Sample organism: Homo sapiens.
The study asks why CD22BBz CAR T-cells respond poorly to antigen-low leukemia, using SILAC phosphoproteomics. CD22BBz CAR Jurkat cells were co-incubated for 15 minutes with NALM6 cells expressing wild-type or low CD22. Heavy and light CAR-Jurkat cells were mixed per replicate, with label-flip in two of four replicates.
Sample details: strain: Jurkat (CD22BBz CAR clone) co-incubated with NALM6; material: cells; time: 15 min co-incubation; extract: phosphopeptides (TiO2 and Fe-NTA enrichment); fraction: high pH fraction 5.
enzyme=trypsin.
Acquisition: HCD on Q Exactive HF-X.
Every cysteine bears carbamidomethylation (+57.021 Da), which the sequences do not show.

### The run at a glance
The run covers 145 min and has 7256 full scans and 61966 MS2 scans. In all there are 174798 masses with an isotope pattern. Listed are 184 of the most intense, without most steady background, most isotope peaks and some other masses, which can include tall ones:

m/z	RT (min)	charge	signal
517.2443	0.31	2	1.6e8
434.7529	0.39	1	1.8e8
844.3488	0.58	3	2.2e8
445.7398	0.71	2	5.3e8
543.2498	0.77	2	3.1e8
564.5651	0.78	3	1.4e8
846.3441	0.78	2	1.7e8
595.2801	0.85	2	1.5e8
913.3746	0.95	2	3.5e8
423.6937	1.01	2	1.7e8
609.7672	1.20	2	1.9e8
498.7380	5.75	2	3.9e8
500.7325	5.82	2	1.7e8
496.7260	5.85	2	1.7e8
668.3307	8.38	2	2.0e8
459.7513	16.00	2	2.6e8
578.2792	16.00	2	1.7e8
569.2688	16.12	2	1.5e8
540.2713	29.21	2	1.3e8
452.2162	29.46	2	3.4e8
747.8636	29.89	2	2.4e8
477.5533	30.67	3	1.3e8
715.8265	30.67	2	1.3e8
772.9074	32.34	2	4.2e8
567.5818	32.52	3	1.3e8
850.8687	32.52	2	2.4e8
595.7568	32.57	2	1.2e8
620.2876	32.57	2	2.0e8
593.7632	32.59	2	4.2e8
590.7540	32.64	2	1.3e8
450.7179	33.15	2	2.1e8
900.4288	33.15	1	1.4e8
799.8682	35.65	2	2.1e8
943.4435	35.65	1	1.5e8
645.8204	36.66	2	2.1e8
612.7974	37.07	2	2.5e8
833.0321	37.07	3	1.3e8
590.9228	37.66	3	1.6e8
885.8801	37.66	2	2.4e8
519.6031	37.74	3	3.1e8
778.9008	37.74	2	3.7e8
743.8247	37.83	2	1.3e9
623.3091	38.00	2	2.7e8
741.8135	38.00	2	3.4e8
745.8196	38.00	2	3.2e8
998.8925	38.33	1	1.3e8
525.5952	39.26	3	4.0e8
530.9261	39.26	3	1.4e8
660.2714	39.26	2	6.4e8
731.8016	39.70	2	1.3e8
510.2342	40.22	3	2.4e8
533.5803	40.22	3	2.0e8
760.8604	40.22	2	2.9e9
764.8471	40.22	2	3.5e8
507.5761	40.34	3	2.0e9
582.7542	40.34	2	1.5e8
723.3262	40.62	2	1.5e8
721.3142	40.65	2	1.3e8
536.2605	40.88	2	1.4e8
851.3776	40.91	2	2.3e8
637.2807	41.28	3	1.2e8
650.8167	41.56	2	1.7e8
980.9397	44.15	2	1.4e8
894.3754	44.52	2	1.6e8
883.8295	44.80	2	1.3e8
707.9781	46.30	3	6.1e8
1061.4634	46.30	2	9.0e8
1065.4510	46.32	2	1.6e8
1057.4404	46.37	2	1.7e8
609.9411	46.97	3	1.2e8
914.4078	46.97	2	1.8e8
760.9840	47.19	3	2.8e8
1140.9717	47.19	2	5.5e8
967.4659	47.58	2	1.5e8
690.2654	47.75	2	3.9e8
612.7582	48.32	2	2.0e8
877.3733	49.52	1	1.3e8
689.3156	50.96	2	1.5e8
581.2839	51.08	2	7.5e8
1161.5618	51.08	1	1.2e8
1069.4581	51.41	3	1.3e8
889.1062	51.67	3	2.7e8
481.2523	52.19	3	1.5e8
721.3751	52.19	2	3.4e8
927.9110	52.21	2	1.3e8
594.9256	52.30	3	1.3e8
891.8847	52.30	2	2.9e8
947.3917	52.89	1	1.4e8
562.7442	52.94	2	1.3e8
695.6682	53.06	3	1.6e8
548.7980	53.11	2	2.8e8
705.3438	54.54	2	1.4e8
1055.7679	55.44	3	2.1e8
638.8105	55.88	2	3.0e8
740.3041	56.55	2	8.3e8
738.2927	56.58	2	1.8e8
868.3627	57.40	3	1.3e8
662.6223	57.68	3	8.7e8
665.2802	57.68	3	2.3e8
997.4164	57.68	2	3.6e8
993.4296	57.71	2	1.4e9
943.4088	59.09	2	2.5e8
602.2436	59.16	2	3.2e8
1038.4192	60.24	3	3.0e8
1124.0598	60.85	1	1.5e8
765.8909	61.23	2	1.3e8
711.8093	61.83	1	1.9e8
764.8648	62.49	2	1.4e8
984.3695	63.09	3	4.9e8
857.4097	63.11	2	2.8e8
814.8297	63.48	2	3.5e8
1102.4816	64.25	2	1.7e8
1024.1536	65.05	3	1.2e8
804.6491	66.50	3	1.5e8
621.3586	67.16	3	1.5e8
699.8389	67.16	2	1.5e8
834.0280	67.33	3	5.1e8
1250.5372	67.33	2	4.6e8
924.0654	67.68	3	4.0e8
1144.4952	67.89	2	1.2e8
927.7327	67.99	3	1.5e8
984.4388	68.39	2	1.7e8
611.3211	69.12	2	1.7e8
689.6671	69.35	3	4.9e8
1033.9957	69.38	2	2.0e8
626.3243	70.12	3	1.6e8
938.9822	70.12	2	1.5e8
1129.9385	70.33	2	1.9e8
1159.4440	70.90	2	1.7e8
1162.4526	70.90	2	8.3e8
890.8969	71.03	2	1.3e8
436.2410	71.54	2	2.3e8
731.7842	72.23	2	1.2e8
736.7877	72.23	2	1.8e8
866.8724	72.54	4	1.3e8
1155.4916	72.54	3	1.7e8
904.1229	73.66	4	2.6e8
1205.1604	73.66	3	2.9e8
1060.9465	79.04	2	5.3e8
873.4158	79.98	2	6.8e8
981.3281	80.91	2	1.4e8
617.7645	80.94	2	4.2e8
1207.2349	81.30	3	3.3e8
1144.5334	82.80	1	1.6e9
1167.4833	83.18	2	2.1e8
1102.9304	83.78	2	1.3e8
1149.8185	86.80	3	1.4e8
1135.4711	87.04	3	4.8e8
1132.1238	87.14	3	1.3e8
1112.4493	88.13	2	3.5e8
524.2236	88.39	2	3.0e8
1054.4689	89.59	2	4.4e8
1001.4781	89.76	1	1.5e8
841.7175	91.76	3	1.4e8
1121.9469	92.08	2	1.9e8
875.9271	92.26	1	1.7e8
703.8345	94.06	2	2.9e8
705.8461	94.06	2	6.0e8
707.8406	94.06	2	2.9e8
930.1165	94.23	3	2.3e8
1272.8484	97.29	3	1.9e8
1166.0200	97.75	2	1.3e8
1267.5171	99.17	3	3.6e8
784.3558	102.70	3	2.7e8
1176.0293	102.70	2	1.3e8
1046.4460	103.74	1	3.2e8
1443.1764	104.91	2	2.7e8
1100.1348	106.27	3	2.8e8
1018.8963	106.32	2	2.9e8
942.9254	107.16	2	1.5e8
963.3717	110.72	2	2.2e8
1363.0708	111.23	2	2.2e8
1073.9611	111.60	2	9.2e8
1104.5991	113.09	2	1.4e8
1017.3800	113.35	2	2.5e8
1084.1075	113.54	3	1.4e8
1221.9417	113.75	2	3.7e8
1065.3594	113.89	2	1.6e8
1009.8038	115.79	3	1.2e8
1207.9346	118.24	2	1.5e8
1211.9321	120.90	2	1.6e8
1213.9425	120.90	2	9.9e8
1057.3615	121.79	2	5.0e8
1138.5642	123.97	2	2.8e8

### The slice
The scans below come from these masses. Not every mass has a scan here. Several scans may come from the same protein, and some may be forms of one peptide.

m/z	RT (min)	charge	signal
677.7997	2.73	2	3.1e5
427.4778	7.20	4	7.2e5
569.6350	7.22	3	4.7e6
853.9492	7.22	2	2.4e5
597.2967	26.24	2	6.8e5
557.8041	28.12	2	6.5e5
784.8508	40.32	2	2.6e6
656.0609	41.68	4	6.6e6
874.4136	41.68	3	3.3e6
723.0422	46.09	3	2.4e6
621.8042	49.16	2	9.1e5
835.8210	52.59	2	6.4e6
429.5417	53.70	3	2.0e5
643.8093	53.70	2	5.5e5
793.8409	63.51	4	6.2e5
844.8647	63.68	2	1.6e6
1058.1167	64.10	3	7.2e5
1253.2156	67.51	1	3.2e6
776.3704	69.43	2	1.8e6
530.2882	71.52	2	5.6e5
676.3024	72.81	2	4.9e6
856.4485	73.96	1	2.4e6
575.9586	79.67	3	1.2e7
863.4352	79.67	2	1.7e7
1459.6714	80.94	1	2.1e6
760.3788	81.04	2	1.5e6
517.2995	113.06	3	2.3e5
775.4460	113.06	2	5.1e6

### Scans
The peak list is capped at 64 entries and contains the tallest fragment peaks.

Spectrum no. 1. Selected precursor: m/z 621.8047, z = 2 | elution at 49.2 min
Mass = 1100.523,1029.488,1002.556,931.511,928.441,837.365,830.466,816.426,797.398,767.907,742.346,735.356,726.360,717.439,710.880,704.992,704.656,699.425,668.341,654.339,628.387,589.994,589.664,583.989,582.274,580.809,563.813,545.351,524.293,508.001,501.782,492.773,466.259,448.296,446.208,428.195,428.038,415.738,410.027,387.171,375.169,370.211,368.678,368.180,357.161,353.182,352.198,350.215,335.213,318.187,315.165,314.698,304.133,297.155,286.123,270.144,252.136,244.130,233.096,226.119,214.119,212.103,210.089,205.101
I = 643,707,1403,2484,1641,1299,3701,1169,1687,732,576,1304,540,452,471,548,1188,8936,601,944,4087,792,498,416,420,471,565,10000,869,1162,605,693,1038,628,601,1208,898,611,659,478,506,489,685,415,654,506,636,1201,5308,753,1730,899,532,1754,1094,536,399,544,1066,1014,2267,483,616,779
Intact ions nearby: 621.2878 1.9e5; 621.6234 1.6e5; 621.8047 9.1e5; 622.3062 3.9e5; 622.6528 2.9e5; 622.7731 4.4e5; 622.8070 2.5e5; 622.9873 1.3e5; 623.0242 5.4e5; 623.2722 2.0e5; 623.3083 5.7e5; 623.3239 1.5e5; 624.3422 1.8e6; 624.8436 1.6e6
Possible identities:
#1 AAATMAT[+79.9663]PLPGR[+6.0201], near certain, 99%
Peak labels: 205.101: TM-CO internal; 214.119: b3; 226.119: AAT-H2O internal; 233.096: TM internal; 244.130: AAT internal; 286.123: ATM-H2O internal; 297.155: b4-H2O; 304.133: ATM internal; 314.698: y6-H3PO4++; 315.165: b4; 318.187: y3-NH3; 335.213: y3; 350.215: y7-H3PO4++; 375.169: AATM internal; 415.738: y8-H3PO4++; 428.195: b5-H2O; 446.208: b5; 448.296: y4; 466.259: y9-H3PO4++; 501.782: y10-H3PO4++; 545.351: y5; 628.387: y6-H3PO4; 699.425: y7-H3PO4; 726.360: y6; 797.398: y7; 830.466: y8-H3PO4; 928.441: y8; 931.511: y9-H3PO4; 1002.556: y10-H3PO4; 1029.488: y9; 1100.523: y10

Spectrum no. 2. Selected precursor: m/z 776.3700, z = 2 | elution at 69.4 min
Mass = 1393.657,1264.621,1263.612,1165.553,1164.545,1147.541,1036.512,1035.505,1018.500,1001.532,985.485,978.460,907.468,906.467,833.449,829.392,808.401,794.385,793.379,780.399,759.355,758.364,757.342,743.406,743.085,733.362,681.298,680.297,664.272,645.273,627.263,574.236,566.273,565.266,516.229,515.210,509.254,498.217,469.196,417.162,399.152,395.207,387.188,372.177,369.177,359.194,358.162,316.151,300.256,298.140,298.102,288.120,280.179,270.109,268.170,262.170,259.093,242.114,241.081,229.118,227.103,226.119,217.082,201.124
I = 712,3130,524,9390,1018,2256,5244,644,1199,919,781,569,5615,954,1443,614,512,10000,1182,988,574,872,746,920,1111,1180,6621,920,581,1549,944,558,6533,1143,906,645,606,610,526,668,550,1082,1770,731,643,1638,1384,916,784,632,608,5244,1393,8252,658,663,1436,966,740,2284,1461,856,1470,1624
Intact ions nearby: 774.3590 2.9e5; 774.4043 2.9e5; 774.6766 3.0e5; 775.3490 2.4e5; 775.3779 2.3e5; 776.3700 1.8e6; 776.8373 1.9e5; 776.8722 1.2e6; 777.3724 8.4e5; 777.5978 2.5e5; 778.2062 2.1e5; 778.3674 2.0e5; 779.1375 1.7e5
Possible identities:
#1 ASEVEEILDGNDEK[+4.0251], near certain, 99%
Peak labels: 201.124: EV-CO internal; 217.082: SE internal; 229.118: EV internal; 241.081: EE-H2O internal; 259.093: EE internal; 262.170: y2-H2O; 270.109: b3-H2O; 280.179: y2; 288.120: b3; 298.140: SEV-H2O internal; 316.151: SEV internal; 358.162: EVE internal; 359.194: a4; 369.177: b4-H2O; 372.177: EEI internal; 387.188: b4; 395.207: y3; 498.217: b5-H2O; 509.254: y4; 516.229: b5; 566.273: y5; 627.263: b6-H2O; 645.273: b6; 664.272: y6-NH3; 681.298: y6; 758.364: b7; 794.385: y7; 907.468: y8; 1018.500: y9-H2O; 1036.512: y9; 1147.541: y10-H2O; 1165.553: y10; 1264.621: y11; 1393.657: y12

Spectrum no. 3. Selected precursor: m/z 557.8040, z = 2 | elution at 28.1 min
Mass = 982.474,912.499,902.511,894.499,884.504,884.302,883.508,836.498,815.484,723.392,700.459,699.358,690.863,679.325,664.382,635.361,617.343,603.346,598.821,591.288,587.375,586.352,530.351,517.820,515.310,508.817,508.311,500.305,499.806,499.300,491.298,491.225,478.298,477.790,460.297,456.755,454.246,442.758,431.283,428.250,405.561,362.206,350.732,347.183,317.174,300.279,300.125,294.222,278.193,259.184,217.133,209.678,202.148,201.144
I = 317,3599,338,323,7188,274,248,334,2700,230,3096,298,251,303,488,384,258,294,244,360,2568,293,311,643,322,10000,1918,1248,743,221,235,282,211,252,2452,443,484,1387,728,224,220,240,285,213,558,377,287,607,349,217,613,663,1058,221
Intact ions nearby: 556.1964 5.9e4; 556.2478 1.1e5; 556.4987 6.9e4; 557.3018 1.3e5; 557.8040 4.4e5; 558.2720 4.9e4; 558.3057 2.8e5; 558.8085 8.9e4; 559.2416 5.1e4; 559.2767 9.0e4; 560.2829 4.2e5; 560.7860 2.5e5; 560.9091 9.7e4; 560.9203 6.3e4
Possible identities:
#1 K[+4.0251]S[+79.9663]DLGVHLR[+6.0201], near certain, 99%
Peak labels: 202.148: b2-H3PO4; 294.222: y2; 300.125: b2; 317.174: b3-H3PO4; 350.732: y6++; 362.206: b7-H3PO4++; 431.283: y3; 442.758: y8-H3PO4++; 508.817: precursor-H3PO4++; 530.351: y4; 586.352: b6-H3PO4; 587.375: y5; 700.459: y6; 815.484: y7; 836.498: b8-H3PO4; 884.504: y8-H3PO4; 982.474: y8

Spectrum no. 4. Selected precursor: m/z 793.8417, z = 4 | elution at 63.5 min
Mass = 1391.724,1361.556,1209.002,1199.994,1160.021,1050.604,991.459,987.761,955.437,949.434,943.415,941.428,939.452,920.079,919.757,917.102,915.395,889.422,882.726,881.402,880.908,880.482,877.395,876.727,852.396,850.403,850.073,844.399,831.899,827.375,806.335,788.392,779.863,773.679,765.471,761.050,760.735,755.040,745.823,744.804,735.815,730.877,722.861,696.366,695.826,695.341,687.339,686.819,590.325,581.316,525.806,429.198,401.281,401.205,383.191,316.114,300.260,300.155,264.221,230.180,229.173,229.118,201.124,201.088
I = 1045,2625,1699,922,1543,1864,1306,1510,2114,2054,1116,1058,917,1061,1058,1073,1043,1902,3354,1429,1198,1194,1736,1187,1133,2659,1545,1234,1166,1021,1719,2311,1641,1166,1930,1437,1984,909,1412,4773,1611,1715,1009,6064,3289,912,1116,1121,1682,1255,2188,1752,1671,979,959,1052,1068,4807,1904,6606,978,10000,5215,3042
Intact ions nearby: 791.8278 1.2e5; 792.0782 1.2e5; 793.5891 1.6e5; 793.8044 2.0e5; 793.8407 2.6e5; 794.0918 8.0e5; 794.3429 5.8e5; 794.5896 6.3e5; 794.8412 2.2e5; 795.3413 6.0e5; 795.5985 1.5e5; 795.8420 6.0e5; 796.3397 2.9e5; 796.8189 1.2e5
Possible identities:
#1 LDAEPK[+4.0251]PCS[+79.9663]DTNSDS[+79.9663]PDEGLDHNIHIK[+4.0251], very likely, 90%
#2 LDAEPK[+4.0251]PCSDT[+79.9663]NSDS[+79.9663]PDEGLDHNIHIK[+4.0251], long shot, 5%
The doubt is over which residue is modified.
Peak labels under the best match: 201.088: AE internal; 201.124: a2; 229.118: b2; 230.180: PK[+4.0251] internal; 264.221: y2; 300.155: b3; 316.114: DAE internal; 401.205: a4; 401.281: y3; 429.198: b4; 525.806: y9++; 581.316: y10-H2O++; 590.325: y10++; 696.366: y12++; 730.877: y13-H3PO4++; 765.471: y6; 779.863: y13++; 788.392: y14-H3PO4++; 831.899: y15-H3PO4++; 915.395: y23+++; 939.452: y17-H3PO4++; 1050.604: y9; 1209.002: y21-H3PO4++; 1391.724: y12

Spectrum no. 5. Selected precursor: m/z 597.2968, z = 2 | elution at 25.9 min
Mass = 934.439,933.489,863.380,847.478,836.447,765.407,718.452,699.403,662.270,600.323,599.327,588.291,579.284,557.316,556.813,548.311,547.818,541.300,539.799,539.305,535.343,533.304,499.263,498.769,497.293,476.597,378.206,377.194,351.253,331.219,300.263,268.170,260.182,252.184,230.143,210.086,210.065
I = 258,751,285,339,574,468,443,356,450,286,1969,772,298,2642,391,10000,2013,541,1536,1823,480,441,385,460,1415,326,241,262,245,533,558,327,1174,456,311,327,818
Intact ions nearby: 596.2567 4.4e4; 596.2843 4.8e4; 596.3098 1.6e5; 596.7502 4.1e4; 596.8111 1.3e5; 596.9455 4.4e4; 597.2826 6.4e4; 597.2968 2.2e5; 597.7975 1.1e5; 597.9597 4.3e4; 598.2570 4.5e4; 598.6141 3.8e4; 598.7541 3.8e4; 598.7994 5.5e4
Possible identities:
#1 R[+6.0201]PAPS[+79.9663]PFSSR[+6.0201], near certain, 99%
Peak labels: 260.182: b2; 268.170: y2; 331.219: b3; 497.293: b5-H3PO4; 548.311: precursor-H3PO4++; 588.291: precursor-H2O++; 599.327: y5; 765.407: y7-H3PO4; 836.447: y8-H3PO4; 863.380: y7; 933.489: y9-H3PO4

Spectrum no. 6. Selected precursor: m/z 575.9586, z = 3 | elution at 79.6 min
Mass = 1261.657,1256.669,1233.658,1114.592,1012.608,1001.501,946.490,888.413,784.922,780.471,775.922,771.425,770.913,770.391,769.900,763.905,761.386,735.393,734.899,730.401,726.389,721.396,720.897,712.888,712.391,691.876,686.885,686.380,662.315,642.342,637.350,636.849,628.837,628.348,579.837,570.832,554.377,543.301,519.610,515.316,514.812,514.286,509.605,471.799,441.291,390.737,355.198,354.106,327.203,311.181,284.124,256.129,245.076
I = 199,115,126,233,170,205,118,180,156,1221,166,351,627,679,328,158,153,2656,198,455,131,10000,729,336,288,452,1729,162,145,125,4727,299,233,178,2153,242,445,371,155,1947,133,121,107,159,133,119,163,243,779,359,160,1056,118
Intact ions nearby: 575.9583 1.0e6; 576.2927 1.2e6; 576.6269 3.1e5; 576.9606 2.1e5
Possible identities:
#1 SVS[+79.9663]VDESR[+6.0201]PELIFR[+6.0201], very likely, 95%
Peak labels: 245.076: DE internal; 256.129: b3-H3PO4; 311.181: y2-NH3; 354.106: b3; 355.198: b4-H3PO4; 390.737: y6++; 441.291: y3; 471.799: y7++; 515.316: y8++; 543.301: precursor-H3PO4+++; 554.377: y4; 570.832: y9-H2O++; 579.837: y9++; 628.348: y10-H2O++; 628.837: y10-NH3++; 637.350: y10++; 686.885: y11++; 721.396: y12-H3PO4++; 761.386: y12-H2O++; 770.391: y12++; 780.471: y6; 1256.669: y10-NH3

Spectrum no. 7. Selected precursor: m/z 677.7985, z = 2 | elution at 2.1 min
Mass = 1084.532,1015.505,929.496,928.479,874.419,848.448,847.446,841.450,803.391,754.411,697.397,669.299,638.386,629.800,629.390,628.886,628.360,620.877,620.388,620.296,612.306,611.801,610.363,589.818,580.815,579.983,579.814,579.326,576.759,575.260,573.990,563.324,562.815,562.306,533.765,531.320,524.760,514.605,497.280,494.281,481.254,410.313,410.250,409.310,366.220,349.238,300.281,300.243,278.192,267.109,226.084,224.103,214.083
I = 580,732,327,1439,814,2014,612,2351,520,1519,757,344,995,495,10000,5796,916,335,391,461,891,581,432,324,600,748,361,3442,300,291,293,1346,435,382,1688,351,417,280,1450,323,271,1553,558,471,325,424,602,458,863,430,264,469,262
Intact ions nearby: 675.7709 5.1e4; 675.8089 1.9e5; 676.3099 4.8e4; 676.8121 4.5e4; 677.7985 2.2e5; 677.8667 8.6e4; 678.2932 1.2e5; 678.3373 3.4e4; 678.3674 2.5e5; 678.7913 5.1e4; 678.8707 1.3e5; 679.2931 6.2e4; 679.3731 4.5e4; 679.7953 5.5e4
Possible identities:
#1 ATS[+79.9663]SSSGSLSATGR[+6.0201], likely, 70%
#2 AT[+79.9663]SSSSGSLSATGR[+6.0201], long shot, 20%
#3 ATSS[+79.9663]SSGSLSATGR[+6.0201], long shot, 10%
The doubt is over which residue is modified.
Peak labels under the best match: 410.250: y4; 497.280: y5; 610.363: y6; 669.299: precursor-NH3++; 697.397: y7; 754.411: y8; 841.450: y9; 928.479: y10; 1015.505: y11; 1084.532: y12-H3PO4

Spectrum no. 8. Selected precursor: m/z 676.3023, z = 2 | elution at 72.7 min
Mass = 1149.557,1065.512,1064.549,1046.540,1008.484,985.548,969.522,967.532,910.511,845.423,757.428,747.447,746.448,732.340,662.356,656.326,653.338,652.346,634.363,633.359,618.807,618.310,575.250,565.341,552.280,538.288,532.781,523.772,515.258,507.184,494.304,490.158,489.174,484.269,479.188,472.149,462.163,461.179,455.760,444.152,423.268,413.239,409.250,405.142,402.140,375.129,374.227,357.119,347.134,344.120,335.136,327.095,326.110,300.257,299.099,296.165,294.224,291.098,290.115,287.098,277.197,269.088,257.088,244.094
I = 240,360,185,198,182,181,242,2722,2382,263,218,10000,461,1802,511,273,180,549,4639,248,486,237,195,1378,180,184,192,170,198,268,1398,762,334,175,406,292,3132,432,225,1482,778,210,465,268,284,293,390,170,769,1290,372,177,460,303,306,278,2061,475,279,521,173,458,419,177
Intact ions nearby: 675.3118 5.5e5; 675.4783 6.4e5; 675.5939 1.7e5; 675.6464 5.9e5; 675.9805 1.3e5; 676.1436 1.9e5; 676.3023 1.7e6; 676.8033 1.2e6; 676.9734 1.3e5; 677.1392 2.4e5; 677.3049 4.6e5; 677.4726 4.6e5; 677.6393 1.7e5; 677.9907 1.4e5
Possible identities:
#1 DGNGYIS[+79.9663]AAELR[+6.0201], near certain, 99%
Peak labels: 269.088: b3-H2O; 277.197: y2-NH3; 287.098: b3; 294.224: y2; 326.110: b4-H2O; 327.095: b4-NH3; 335.136: NGY internal; 344.120: b4; 374.227: y7-H3PO4++; 423.268: y3; 444.152: YIS[+79.9663] internal; 455.760: y8-H3PO4++; 479.188: a5; 484.269: y9-H3PO4++; 489.174: b5-H2O; 490.158: b5-NH3; 494.304: y4; 507.184: b5; 565.341: y5; 634.363: y6-H3PO4; 732.340: y6; 747.447: y7-H3PO4; 845.423: y7; 910.511: y8-H3PO4; 967.532: y9-H3PO4; 1008.484: y8; 1065.512: y9

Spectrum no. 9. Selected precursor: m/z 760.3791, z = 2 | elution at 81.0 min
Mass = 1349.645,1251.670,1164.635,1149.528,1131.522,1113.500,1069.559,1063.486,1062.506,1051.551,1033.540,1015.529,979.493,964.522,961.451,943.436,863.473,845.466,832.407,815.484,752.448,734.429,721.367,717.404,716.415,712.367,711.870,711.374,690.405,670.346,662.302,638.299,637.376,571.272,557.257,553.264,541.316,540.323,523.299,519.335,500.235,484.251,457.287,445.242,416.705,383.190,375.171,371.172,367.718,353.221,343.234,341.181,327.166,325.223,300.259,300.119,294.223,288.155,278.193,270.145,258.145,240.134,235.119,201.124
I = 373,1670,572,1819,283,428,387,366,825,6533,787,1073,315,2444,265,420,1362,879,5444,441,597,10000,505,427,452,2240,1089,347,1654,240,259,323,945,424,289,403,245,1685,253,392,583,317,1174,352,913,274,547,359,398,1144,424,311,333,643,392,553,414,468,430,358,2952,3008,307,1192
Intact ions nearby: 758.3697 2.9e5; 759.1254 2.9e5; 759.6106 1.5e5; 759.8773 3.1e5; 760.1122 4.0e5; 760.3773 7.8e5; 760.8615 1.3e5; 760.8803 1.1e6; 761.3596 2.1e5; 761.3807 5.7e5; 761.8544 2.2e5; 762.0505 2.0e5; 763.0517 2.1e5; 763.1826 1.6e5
Possible identities:
#1 AVSISTEPPT[+79.9663]YLR[+6.0201], near certain, 99%
Peak labels: 201.124: SI internal; 240.134: b3-H2O; 258.145: b3; 270.145: SIS-H2O internal; 288.155: SIS internal; 294.223: y2; 353.221: b4-H2O; 367.718: y6-H3PO4++; 416.705: y6++; 457.287: y3; 540.323: y4-H3PO4; 637.376: y5-H3PO4; 638.299: y4; 670.346: b7-H2O; 734.429: y6-H3PO4; 832.407: y6; 863.473: y7-H3PO4; 943.436: y7-H2O; 961.451: y7; 964.522: y8-H3PO4; 1051.551: y9-H3PO4; 1062.506: y8; 1131.522: y9-H2O; 1149.528: y9; 1164.635: y10-H3PO4; 1251.670: y11-H3PO4; 1349.645: y11

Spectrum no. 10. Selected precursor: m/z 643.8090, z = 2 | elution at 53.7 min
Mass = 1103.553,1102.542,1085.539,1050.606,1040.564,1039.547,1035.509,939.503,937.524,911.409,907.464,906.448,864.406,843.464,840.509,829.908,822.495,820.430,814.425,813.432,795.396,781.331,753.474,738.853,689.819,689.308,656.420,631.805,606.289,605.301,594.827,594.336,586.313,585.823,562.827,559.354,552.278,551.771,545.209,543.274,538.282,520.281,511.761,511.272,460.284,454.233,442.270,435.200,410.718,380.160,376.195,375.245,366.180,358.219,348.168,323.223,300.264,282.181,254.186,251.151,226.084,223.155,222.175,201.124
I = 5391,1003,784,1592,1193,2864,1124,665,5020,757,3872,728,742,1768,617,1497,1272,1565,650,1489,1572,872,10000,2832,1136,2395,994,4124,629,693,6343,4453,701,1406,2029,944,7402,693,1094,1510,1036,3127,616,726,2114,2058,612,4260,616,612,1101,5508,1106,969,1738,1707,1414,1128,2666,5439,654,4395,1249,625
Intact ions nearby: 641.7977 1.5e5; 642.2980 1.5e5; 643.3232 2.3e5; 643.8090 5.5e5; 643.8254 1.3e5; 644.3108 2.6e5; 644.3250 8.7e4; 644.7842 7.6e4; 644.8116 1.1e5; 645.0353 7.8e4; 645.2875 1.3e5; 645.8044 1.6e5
Possible identities:
#1 LS[+79.9663]VSNM[+15.9949]VHTAK[+4.0251], near certain, 99%
Peak labels: 222.175: y2; 282.181: b3-H3PO4; 323.223: y3; 380.160: b3; 410.718: y7++; 442.270: y4-H2O; 454.233: y8++; 460.284: y4; 538.282: y10-H3PO4++; 559.354: y5; 594.827: precursor-H3PO4++; 820.430: y7; 843.464: y8-CH4SO; 907.464: y8

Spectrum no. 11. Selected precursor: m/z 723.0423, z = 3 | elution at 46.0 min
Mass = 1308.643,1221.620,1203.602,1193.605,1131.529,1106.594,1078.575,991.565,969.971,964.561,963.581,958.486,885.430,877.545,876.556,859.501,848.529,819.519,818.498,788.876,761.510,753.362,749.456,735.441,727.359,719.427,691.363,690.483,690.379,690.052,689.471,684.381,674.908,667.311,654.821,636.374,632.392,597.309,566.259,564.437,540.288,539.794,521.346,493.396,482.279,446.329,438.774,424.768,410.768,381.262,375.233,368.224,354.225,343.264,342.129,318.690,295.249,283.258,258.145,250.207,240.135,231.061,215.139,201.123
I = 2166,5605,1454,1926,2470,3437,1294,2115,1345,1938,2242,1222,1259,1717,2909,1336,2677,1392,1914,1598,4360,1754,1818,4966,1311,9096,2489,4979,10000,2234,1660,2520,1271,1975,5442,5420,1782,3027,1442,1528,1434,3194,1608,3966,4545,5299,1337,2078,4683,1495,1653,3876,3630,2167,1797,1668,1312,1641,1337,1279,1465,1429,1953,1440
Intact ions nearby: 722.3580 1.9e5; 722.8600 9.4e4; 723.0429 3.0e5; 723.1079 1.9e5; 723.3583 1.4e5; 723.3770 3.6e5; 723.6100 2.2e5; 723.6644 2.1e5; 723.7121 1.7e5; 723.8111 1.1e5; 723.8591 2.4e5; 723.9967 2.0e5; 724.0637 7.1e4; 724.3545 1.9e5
Possible identities: no confident match

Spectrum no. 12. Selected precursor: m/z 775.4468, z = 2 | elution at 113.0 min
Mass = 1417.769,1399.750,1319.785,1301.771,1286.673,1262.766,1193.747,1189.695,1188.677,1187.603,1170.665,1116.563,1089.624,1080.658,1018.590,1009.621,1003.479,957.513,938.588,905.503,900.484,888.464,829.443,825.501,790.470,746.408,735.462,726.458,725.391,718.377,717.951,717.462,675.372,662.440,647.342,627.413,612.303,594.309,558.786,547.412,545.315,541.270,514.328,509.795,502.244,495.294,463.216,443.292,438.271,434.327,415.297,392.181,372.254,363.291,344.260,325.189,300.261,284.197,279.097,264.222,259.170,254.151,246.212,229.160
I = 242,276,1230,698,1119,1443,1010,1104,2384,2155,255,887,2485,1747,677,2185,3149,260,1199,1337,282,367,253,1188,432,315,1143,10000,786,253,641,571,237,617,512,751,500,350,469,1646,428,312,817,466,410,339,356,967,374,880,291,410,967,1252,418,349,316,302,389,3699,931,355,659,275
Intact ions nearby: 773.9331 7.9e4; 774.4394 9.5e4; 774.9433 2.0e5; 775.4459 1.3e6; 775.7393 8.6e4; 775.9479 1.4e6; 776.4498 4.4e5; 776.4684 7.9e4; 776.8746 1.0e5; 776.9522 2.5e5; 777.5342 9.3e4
Possible identities:
#1 K[+4.0251]GS[+79.9663]LAALYDLAVLK[+4.0251], near certain, 99%
Peak labels: 246.212: y2-H2O; 259.170: b3-H3PO4; 264.222: y2; 279.097: YD internal; 284.197: LAV internal; 363.291: y3; 372.254: b4-H3PO4; 392.181: LYD internal; 434.327: y4; 443.292: b5-H3PO4; 463.216: ALYD internal; 502.244: b9++; 509.795: b10-H3PO4++; 514.328: b6-H3PO4; 541.270: b5; 545.315: b11-H3PO4++; 547.412: y5; 558.786: b10++; 594.309: b11++; 612.303: b6; 627.413: b7-H3PO4; 662.440: y6; 725.391: b7; 726.458: precursor-H3PO4++; 790.470: b8-H3PO4; 825.501: y7; 888.464: b8; 905.503: b9-H3PO4; 938.588: y8; 1003.479: b9; 1009.621: y9; 1018.590: b10-H3PO4; 1080.658: y10; 1089.624: b11-H3PO4; 1116.563: b10; 1187.603: b11; 1193.747: y11; 1262.766: y12-H3PO4; 1286.673: b12; 1301.771: b13-H3PO4; 1319.785: y13-H3PO4; 1399.750: b13; 1417.769: y13

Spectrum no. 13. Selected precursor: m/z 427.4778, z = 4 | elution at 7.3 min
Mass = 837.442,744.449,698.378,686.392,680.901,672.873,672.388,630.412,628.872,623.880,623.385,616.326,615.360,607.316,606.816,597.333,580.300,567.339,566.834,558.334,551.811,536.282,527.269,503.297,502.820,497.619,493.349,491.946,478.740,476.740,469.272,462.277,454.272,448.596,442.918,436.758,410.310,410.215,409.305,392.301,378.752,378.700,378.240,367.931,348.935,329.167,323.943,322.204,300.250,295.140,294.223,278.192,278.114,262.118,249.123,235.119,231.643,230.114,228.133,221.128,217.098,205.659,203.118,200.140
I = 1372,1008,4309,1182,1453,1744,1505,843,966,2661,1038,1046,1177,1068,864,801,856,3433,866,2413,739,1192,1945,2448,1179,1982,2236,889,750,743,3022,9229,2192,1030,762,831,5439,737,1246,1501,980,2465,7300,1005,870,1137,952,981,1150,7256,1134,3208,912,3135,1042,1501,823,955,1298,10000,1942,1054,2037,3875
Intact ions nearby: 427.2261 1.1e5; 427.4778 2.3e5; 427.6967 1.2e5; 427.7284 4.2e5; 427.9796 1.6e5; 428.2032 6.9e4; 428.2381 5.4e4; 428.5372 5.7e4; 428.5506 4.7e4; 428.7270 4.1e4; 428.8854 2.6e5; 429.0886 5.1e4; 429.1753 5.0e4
Possible identities:
#1 TFNLEK[+4.0251]QNHT[+79.9663]PR[+6.0201]K[+4.0251], near certain, 99%
Peak labels: 205.659: y3++; 221.128: a2; 249.123: b2; 392.301: y3-H2O; 410.310: y3; 436.758: y7-H3PO4++; 476.740: y7-H2O++; 493.349: y4-H3PO4; 502.820: y8-H3PO4++; 551.811: y8++; 567.339: y9-H3PO4++; 607.316: y9-H2O++; 616.326: y9++; 623.880: y10-H3PO4++; 630.412: y5-H3PO4; 672.873: y10++; 680.901: y11-H3PO4++; 744.449: y6-H3PO4

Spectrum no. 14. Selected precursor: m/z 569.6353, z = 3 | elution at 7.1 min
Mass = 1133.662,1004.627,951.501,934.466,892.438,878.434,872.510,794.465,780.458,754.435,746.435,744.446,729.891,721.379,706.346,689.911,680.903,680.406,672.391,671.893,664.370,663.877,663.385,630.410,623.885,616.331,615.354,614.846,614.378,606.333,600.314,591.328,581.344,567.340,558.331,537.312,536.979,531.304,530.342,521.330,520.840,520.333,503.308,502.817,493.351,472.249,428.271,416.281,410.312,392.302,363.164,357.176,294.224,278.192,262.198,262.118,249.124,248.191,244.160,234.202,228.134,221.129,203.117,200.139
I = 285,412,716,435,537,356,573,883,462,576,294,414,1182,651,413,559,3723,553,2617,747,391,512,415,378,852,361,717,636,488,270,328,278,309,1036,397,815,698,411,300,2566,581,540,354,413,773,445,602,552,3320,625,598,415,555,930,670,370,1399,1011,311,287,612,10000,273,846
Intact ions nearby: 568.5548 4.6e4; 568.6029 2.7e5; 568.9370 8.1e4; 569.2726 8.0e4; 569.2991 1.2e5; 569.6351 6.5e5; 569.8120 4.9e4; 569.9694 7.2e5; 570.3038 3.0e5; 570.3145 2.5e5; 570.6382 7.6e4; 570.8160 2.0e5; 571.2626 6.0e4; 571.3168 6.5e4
Same neutral mass as scan 13, in a different charge state and at about the same time. Shared peaks include that scan's b2, y3 and y9++.
Possible identities:
#1 TFNLEK[+4.0251]QNHT[+79.9663]PR[+6.0201]K[+4.0251], near certain, 99%
Peak labels: 200.139: NL-CO internal; 221.129: a2; 228.134: NL internal; 249.124: b2; 262.118: FN internal; 357.176: NLE internal; 363.164: b3; 392.302: y3-H2O; 410.312: y3; 493.351: y4-H3PO4; 502.817: y8-H3PO4++; 536.979: precursor-H3PO4+++; 537.312: precursor-H3PO4+++ isotope; 567.340: y9-H3PO4++; 591.328: y4; 600.314: b10-H3PO4++; 616.331: y9++; 623.885: y10-H3PO4++; 630.410: y5-H3PO4; 680.903: y11-H3PO4++; 721.379: y11-NH3++; 729.891: y11++; 744.446: y6-H3PO4; 754.435: y12-H3PO4++; 872.510: y7-H3PO4; 1004.627: y8-H3PO4; 1133.662: y9-H3PO4

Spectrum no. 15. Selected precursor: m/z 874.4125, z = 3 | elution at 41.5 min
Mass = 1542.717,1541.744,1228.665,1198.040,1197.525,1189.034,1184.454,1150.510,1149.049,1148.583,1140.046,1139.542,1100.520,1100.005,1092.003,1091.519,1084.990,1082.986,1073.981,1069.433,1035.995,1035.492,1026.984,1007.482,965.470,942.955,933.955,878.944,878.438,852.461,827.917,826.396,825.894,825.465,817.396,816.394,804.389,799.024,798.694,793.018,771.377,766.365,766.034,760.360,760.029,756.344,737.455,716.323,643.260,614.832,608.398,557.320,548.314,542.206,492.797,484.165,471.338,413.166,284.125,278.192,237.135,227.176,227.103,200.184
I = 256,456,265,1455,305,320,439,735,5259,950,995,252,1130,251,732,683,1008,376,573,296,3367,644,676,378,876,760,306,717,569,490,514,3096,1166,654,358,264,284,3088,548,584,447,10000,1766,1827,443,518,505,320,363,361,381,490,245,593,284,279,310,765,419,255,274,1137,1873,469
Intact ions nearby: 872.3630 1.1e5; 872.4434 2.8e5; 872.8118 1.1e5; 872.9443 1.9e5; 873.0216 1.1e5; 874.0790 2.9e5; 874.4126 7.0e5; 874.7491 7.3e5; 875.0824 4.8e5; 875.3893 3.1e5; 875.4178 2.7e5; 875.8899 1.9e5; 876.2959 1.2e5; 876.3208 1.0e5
Possible identities:
#1 LLPEGEETLES[+79.9663]DDEK[+4.0251]DEHTSK[+4.0251]K[+4.0251], near certain, 98%
Peak labels: 227.176: b2; 284.125: PEG internal; 413.166: PEGE internal; 471.338: y4; 492.797: y8++; 542.206: PEGEE internal; 548.314: y9-H2O++; 557.320: y9++; 608.398: y5; 614.832: y10++; 643.260: PEGEET internal; 771.377: y13-H3PO4++; 799.024: y20+++; 827.917: y14-H3PO4++; 852.461: y7; 878.438: y15-H3PO4++; 878.944: y15-H3PO4++ isotope; 1007.482: y17-H3PO4++; 1035.995: y18-H3PO4++; 1084.990: y18++; 1100.520: y19-H3PO4++; 1149.049: y20-H3PO4++; 1189.034: y20-H2O++; 1198.040: y20++; 1228.665: y10; 1541.744: y13-H3PO4

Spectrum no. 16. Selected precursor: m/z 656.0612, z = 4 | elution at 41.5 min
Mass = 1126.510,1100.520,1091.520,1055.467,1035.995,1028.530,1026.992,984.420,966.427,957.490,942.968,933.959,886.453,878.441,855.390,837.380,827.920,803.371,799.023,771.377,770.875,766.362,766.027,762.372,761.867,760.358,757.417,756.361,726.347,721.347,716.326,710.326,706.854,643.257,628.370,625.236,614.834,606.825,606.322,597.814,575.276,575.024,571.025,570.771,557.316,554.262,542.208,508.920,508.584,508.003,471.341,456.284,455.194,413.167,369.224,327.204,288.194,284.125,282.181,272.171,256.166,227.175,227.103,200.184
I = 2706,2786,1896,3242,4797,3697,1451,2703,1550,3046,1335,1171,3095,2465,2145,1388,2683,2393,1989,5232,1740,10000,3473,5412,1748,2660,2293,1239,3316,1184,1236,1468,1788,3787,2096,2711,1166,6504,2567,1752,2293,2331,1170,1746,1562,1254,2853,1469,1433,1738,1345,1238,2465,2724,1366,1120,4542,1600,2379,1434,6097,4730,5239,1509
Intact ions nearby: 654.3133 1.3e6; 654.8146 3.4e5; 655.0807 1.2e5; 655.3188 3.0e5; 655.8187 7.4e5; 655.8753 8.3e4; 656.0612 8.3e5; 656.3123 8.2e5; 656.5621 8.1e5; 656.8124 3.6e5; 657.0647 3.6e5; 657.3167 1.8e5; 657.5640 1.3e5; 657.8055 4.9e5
Same neutral mass as scan 15, in a different charge state and at about the same time. Recurring here: scan 15's b2, y4, y9++, y10++ and y20+++.
Possible identities:
#1 LLPEGEETLES[+79.9663]DDEK[+4.0251]DEHTSK[+4.0251]K[+4.0251], near certain, 99%
Peak labels: 227.175: b2; 284.125: PEG internal; 369.224: y6++; 413.167: PEGE internal; 471.341: y4; 542.208: PEGEE internal; 557.316: y9++; 606.322: y10-NH3++; 614.834: y10++; 643.257: PEGEET internal; 706.854: y12-H3PO4++; 771.377: y13-H3PO4++; 799.023: y20+++; 827.920: y14-H3PO4++; 878.441: y15-H3PO4++; 942.968: y16-H3PO4++; 1035.995: y18-H3PO4++; 1100.520: y19-H3PO4++

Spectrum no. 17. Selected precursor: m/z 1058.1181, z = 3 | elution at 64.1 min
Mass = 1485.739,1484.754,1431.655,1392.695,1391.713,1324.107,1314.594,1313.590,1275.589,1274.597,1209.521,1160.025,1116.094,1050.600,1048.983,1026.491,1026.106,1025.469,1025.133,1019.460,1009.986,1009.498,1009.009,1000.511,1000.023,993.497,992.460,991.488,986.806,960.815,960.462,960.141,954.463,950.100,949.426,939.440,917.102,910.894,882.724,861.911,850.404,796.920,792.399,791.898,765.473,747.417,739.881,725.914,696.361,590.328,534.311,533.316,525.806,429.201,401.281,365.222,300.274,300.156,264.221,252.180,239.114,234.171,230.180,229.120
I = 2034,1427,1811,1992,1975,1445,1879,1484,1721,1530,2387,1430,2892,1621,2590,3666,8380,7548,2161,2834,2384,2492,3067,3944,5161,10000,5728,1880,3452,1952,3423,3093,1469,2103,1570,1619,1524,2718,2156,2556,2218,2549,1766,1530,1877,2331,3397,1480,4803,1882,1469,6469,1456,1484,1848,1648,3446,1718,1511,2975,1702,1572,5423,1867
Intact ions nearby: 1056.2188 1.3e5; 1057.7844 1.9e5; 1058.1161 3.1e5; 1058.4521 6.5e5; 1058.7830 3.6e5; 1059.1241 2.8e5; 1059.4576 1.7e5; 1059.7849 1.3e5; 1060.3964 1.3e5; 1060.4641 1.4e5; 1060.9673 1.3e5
Possible identities:
#1 LDAEPK[+4.0251]PCS[+79.9663]DTNS[+79.9663]DSPDEGLDHNIHIK[+4.0251], long shot, 30%
#2 LDAEPK[+4.0251]PCS[+79.9663]DTNSDS[+79.9663]PDEGLDHNIHIK[+4.0251], long shot, 25%
#3 LDAEPK[+4.0251]PCS[+79.9663]DT[+79.9663]NSDSPDEGLDHNIHIK[+4.0251], long shot, 15%
#4 LDAEPK[+4.0251]PCSDTNS[+79.9663]DS[+79.9663]PDEGLDHNIHIK[+4.0251], long shot, 10%
The doubt is over which residue is modified.
Peak labels under the best match: 229.120: b2; 264.221: y2; 300.156: b3; 401.281: y3; 429.201: b4; 525.806: y9++; 590.328: y10++; 696.361: y12++; 739.881: y13++; 765.473: y6; 939.440: y17-H3PO4++; 1025.469: precursor-H3PO4+++; 1050.600: y9; 1314.594: b12-H3PO4; 1391.713: y12

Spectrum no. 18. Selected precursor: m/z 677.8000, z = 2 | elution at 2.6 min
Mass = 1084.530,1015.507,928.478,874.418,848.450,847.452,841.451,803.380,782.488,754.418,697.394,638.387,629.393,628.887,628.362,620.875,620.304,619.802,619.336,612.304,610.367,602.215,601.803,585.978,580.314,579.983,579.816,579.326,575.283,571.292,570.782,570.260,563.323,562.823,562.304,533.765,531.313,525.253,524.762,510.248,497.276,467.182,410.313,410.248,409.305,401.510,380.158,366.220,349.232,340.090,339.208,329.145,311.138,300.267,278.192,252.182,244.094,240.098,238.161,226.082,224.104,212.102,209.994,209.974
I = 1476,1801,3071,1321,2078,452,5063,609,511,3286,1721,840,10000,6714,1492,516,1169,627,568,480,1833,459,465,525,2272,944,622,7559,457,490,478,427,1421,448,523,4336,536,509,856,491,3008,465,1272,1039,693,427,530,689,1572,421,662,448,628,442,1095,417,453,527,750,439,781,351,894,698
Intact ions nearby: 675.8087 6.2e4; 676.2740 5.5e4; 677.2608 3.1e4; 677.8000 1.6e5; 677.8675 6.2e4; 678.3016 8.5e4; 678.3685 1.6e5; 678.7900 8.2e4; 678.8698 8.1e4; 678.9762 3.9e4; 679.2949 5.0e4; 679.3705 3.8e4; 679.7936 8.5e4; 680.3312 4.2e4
Possible identities:
#1 ATS[+79.9663]SSSGSLSATGR[+6.0201], very likely, 85%
#2 AT[+79.9663]SSSSGSLSATGR[+6.0201], long shot, 10%
The doubt is over which residue is modified.
Peak labels under the best match: 238.161: y2; 329.145: b4-H3PO4; 339.208: y3; 340.090: b3; 410.248: y4; 497.276: y5; 610.367: y6; 697.394: y7; 754.418: y8; 841.451: y9; 928.478: y10; 1015.507: y11; 1084.530: y12-H3PO4

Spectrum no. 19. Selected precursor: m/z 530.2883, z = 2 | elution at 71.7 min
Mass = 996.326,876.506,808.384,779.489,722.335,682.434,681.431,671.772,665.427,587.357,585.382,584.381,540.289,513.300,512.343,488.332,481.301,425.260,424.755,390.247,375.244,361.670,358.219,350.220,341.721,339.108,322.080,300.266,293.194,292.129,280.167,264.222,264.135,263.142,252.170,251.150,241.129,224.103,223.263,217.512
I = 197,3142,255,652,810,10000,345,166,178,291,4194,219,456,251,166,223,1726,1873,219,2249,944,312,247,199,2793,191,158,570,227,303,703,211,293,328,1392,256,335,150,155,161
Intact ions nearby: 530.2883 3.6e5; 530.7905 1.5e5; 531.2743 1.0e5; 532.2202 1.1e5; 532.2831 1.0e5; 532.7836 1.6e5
Possible identities:
#1 LS[+79.9663]PPPLPPR[+6.0201], near certain, 99%
Peak labels: 280.167: b3-H3PO4; 293.194: y5++; 341.721: y6++; 358.219: y3-NH3; 375.244: y3; 390.247: y7++; 424.755: y8-H3PO4++; 481.301: precursor-H3PO4++; 488.332: y4; 585.382: y5; 587.357: b6-H3PO4; 682.434: y6; 779.489: y7

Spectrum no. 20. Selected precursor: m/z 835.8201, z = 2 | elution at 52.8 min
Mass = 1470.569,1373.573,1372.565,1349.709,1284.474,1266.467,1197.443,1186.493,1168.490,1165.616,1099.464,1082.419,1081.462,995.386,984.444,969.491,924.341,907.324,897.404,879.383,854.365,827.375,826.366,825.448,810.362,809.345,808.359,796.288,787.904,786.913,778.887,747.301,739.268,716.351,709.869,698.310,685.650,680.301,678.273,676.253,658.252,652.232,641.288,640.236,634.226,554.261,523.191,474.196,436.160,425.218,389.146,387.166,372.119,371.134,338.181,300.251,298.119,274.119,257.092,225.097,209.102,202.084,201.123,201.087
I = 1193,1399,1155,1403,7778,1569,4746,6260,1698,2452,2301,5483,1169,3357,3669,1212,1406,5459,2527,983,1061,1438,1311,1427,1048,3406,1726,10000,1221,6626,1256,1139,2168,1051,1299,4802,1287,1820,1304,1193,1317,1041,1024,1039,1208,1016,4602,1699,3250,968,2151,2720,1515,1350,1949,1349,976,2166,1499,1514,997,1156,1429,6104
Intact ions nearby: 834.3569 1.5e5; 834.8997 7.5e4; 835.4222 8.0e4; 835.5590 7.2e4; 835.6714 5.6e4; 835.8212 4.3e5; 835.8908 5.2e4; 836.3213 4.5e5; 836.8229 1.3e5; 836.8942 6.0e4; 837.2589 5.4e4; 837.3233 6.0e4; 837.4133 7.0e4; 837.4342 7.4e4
Possible identities:
#1 AEWSDSAQGSESHS[+79.9663]L, near certain, 98%
Peak labels: 201.087: b2; 201.123: y2-H3PO4; 225.097: SH internal; 274.119: WS internal; 338.181: y3-H3PO4; 371.134: WSD-H2O internal; 387.166: b3; 389.146: WSD internal; 425.218: y4-H3PO4; 436.160: y3; 474.196: b4; 523.191: y4; 554.261: y5-H3PO4; 634.226: y5-H2O; 641.288: y6-H3PO4; 652.232: y5; 658.252: b6-H2O; 676.253: b6; 698.310: y7-H3PO4; 739.268: y6; 747.301: b7; 796.288: y7; 826.366: y8-H3PO4; 897.404: y9-H3PO4; 907.324: y8-NH3; 924.341: y8; 984.444: y10-H3PO4; 995.386: y9; 1082.419: y10; 1099.464: y11-H3PO4; 1186.493: y12-H3PO4; 1197.443: y11; 1266.467: y12-H2O; 1284.474: y12; 1470.569: y13

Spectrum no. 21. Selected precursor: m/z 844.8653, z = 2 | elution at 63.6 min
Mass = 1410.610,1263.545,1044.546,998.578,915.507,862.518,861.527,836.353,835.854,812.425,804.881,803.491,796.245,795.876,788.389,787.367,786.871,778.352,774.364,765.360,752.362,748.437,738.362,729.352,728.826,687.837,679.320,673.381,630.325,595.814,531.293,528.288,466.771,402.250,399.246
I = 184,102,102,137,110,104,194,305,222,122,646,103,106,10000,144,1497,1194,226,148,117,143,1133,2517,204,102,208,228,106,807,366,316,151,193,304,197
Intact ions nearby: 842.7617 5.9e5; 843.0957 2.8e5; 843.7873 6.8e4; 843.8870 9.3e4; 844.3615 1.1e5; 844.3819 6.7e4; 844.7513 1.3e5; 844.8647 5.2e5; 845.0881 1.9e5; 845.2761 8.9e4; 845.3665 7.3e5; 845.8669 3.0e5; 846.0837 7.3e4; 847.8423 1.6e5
Possible identities:
#1 DTDS[+79.9663]EEEIR[+6.0201]EAFR[+6.0201], near certain, 99%
Peak labels: 399.246: y3; 402.250: y6++; 466.771: y7++; 528.288: y4; 531.293: y8++; 595.814: y9++; 630.325: y10-H3PO4++; 673.381: y5-NH3; 679.320: y10++; 687.837: y11-H3PO4++; 738.362: y12-H3PO4++; 778.352: y12-H2O++; 795.876: precursor-H3PO4++; 803.491: y6; 835.854: precursor-H2O++; 836.353: precursor-NH3++; 915.507: y7-NH3; 1044.546: y8-NH3; 1263.545: b11-H3PO4; 1410.610: b12-H3PO4

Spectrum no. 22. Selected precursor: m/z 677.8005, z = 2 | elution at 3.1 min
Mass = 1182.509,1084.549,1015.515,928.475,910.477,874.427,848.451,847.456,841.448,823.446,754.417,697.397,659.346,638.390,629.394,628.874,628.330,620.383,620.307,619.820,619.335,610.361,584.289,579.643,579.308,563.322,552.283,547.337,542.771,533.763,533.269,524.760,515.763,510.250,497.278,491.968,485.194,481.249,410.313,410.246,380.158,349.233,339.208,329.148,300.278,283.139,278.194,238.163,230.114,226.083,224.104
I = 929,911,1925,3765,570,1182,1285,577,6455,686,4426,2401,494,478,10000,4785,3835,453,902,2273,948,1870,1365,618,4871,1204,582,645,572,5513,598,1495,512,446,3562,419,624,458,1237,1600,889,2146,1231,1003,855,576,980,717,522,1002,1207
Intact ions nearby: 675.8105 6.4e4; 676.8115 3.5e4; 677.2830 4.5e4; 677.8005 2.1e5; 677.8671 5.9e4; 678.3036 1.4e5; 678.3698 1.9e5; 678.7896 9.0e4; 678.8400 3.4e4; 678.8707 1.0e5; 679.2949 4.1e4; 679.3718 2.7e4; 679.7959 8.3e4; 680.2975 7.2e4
Same precursor as scan 18. The peaks in common include scan 18's y4, y5, y6, y7, y8, y9, y10 and y11.
Possible identities:
#1 ATS[+79.9663]SSSGSLSATGR[+6.0201], very likely, 85%
#2 AT[+79.9663]SSSSGSLSATGR[+6.0201], long shot, 5%
#3 ATSS[+79.9663]SSGSLSATGR[+6.0201], long shot, 5%
The doubt is over which residue is modified.
Peak labels under the best match: 230.114: ATG internal; 238.163: y2; 329.148: b4-H3PO4; 339.208: y3; 410.246: y4; 497.278: y5; 542.771: y12-H3PO4++; 610.361: y6; 697.397: y7; 754.417: y8; 823.446: y9-H2O; 841.448: y9; 910.477: y10-H2O; 928.475: y10; 1015.515: y11; 1084.549: y12-H3PO4; 1182.509: y12

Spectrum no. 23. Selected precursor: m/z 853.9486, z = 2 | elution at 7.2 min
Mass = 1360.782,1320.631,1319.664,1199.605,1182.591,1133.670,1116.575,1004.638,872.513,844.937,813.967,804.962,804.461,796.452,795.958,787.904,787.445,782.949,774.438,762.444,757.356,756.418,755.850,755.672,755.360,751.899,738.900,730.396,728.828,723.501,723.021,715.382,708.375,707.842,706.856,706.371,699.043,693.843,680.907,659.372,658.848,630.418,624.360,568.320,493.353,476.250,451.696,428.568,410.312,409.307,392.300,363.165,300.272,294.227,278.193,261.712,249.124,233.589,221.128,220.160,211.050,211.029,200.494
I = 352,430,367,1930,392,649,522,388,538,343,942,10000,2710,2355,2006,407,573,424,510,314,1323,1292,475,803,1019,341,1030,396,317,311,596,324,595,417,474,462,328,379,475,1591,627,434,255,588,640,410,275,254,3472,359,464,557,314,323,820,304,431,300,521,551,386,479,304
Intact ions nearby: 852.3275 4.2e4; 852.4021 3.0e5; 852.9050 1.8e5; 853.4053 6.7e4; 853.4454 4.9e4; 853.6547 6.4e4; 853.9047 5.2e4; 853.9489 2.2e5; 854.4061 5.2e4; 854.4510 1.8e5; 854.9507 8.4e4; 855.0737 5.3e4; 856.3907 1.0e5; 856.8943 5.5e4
Same neutral mass as scan 14, in a different charge state and at about the same time. Shared peaks include scan 14's b2, b3 and y3.
Possible identities:
#1 TFNLEK[+4.0251]QNHT[+79.9663]PR[+6.0201]K[+4.0251], near certain, 99%
Peak labels: 221.128: a2; 249.124: b2; 363.165: b3; 392.300: y3-H2O; 410.312: y3; 476.250: b4; 493.353: y4-H3PO4; 680.907: y11-H3PO4++; 804.962: precursor-H3PO4++; 844.937: precursor-H2O++; 872.513: y7-H3PO4; 1004.638: y8-H3PO4; 1116.575: b9; 1133.670: y9-H3PO4; 1199.605: b10-H3PO4

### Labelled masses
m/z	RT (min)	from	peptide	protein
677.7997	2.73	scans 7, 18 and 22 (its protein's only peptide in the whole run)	ATS[+79.9663]SSSGSLSATGR[+6.0201] (site uncertain)	LMNB2 (rests on one peptide)
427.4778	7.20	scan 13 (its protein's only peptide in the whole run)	TFNLEK[+4.0251]QNHT[+79.9663]PR[+6.0201]K[+4.0251]	NONO (rests on one peptide)
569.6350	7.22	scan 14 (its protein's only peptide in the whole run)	TFNLEK[+4.0251]QNHT[+79.9663]PR[+6.0201]K[+4.0251]	NONO (rests on one peptide)
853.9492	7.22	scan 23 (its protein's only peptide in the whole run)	TFNLEK[+4.0251]QNHT[+79.9663]PR[+6.0201]K[+4.0251]	NONO (rests on one peptide)
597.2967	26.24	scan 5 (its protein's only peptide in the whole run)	R[+6.0201]PAPS[+79.9663]PFSSR[+6.0201]	ATG2B (rests on one peptide)
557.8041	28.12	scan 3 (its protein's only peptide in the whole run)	K[+4.0251]S[+79.9663]DLGVHLR[+6.0201]	CTCF (rests on one peptide)
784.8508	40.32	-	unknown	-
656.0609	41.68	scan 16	LLPEGEETLES[+79.9663]DDEK[+4.0251]DEHTSK[+4.0251]K[+4.0251]	C1orf52
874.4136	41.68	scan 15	LLPEGEETLES[+79.9663]DDEK[+4.0251]DEHTSK[+4.0251]K[+4.0251]	C1orf52
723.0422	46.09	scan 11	unknown	-
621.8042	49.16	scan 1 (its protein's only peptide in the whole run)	AAATMAT[+79.9663]PLPGR[+6.0201]	LMNB2 (rests on one peptide)
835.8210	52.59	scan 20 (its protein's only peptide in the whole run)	AEWSDSAQGSESHS[+79.9663]L	HLA-E (rests on one peptide)
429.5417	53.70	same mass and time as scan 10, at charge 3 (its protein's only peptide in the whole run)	LS[+79.9663]VSNM[+15.9949]VHTAK[+4.0251]	RAB3GAP1 (rests on one peptide)
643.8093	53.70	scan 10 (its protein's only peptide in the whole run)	LS[+79.9663]VSNM[+15.9949]VHTAK[+4.0251]	RAB3GAP1 (rests on one peptide)
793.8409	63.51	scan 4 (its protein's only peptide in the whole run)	LDAEPK[+4.0251]PCS[+79.9663]DTNSDS[+79.9663]PDEGLDHNIHIK[+4.0251] (site uncertain)	RLF (rests on one peptide)
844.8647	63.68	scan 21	DTDS[+79.9663]EEEIR[+6.0201]EAFR[+6.0201]	CALM1
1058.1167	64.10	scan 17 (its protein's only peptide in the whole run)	LDAEPK[+4.0251]PCS[+79.9663]DTNS[+79.9663]DSPDEGLDHNIHIK[+4.0251] (only a guess)	RLF, if the peptide is right (rests on one peptide)
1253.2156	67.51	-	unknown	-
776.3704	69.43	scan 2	ASEVEEILDGNDEK[+4.0251]	SMARCB1
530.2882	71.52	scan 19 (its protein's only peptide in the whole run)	LS[+79.9663]PPPLPPR[+6.0201]	PIK3C2B (rests on one peptide)
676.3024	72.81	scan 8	DGNGYIS[+79.9663]AAELR[+6.0201]	CALM1
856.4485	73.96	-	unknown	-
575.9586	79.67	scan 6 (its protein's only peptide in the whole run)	SVS[+79.9663]VDESR[+6.0201]PELIFR[+6.0201]	ATG2B (rests on one peptide)
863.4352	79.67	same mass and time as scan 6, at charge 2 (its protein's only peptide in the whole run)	SVS[+79.9663]VDESR[+6.0201]PELIFR[+6.0201]	ATG2B (rests on one peptide)
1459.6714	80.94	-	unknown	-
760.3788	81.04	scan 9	AVSISTEPPT[+79.9663]YLR[+6.0201]	SMARCB1
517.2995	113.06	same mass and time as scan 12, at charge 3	K[+4.0251]GS[+79.9663]LAALYDLAVLK[+4.0251]	NFRKB
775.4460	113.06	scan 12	K[+4.0251]GS[+79.9663]LAALYDLAVLK[+4.0251]	NFRKB

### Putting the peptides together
- Scans 1, 7, 18 and 22: 2 peptides of Lamin-B2 (LMNB2, Q03252). These scans cover residues 17-28 and 417-430 of its 620 residues.
- Scans 2 and 9: 2 peptides of SWI/SNF-related matrix-associated actin-dependent regulator of chromatin subfamily B member 1 (SMARCB1, Q12824). These scans cover residues 93-106 and 109-121 of its 385 residues.
- Scans 5 and 6: 2 peptides of Autophagy-related protein 2 homolog B (ATG2B, Q96BY7). These scans cover residues 495-508 and 895-904 of its 2078 residues.
- Scans 8 and 21: 2 peptides of Calmodulin-1 (CALM1, P0DP23). These scans cover residues 79-91 and 96-107 of its 149 residues.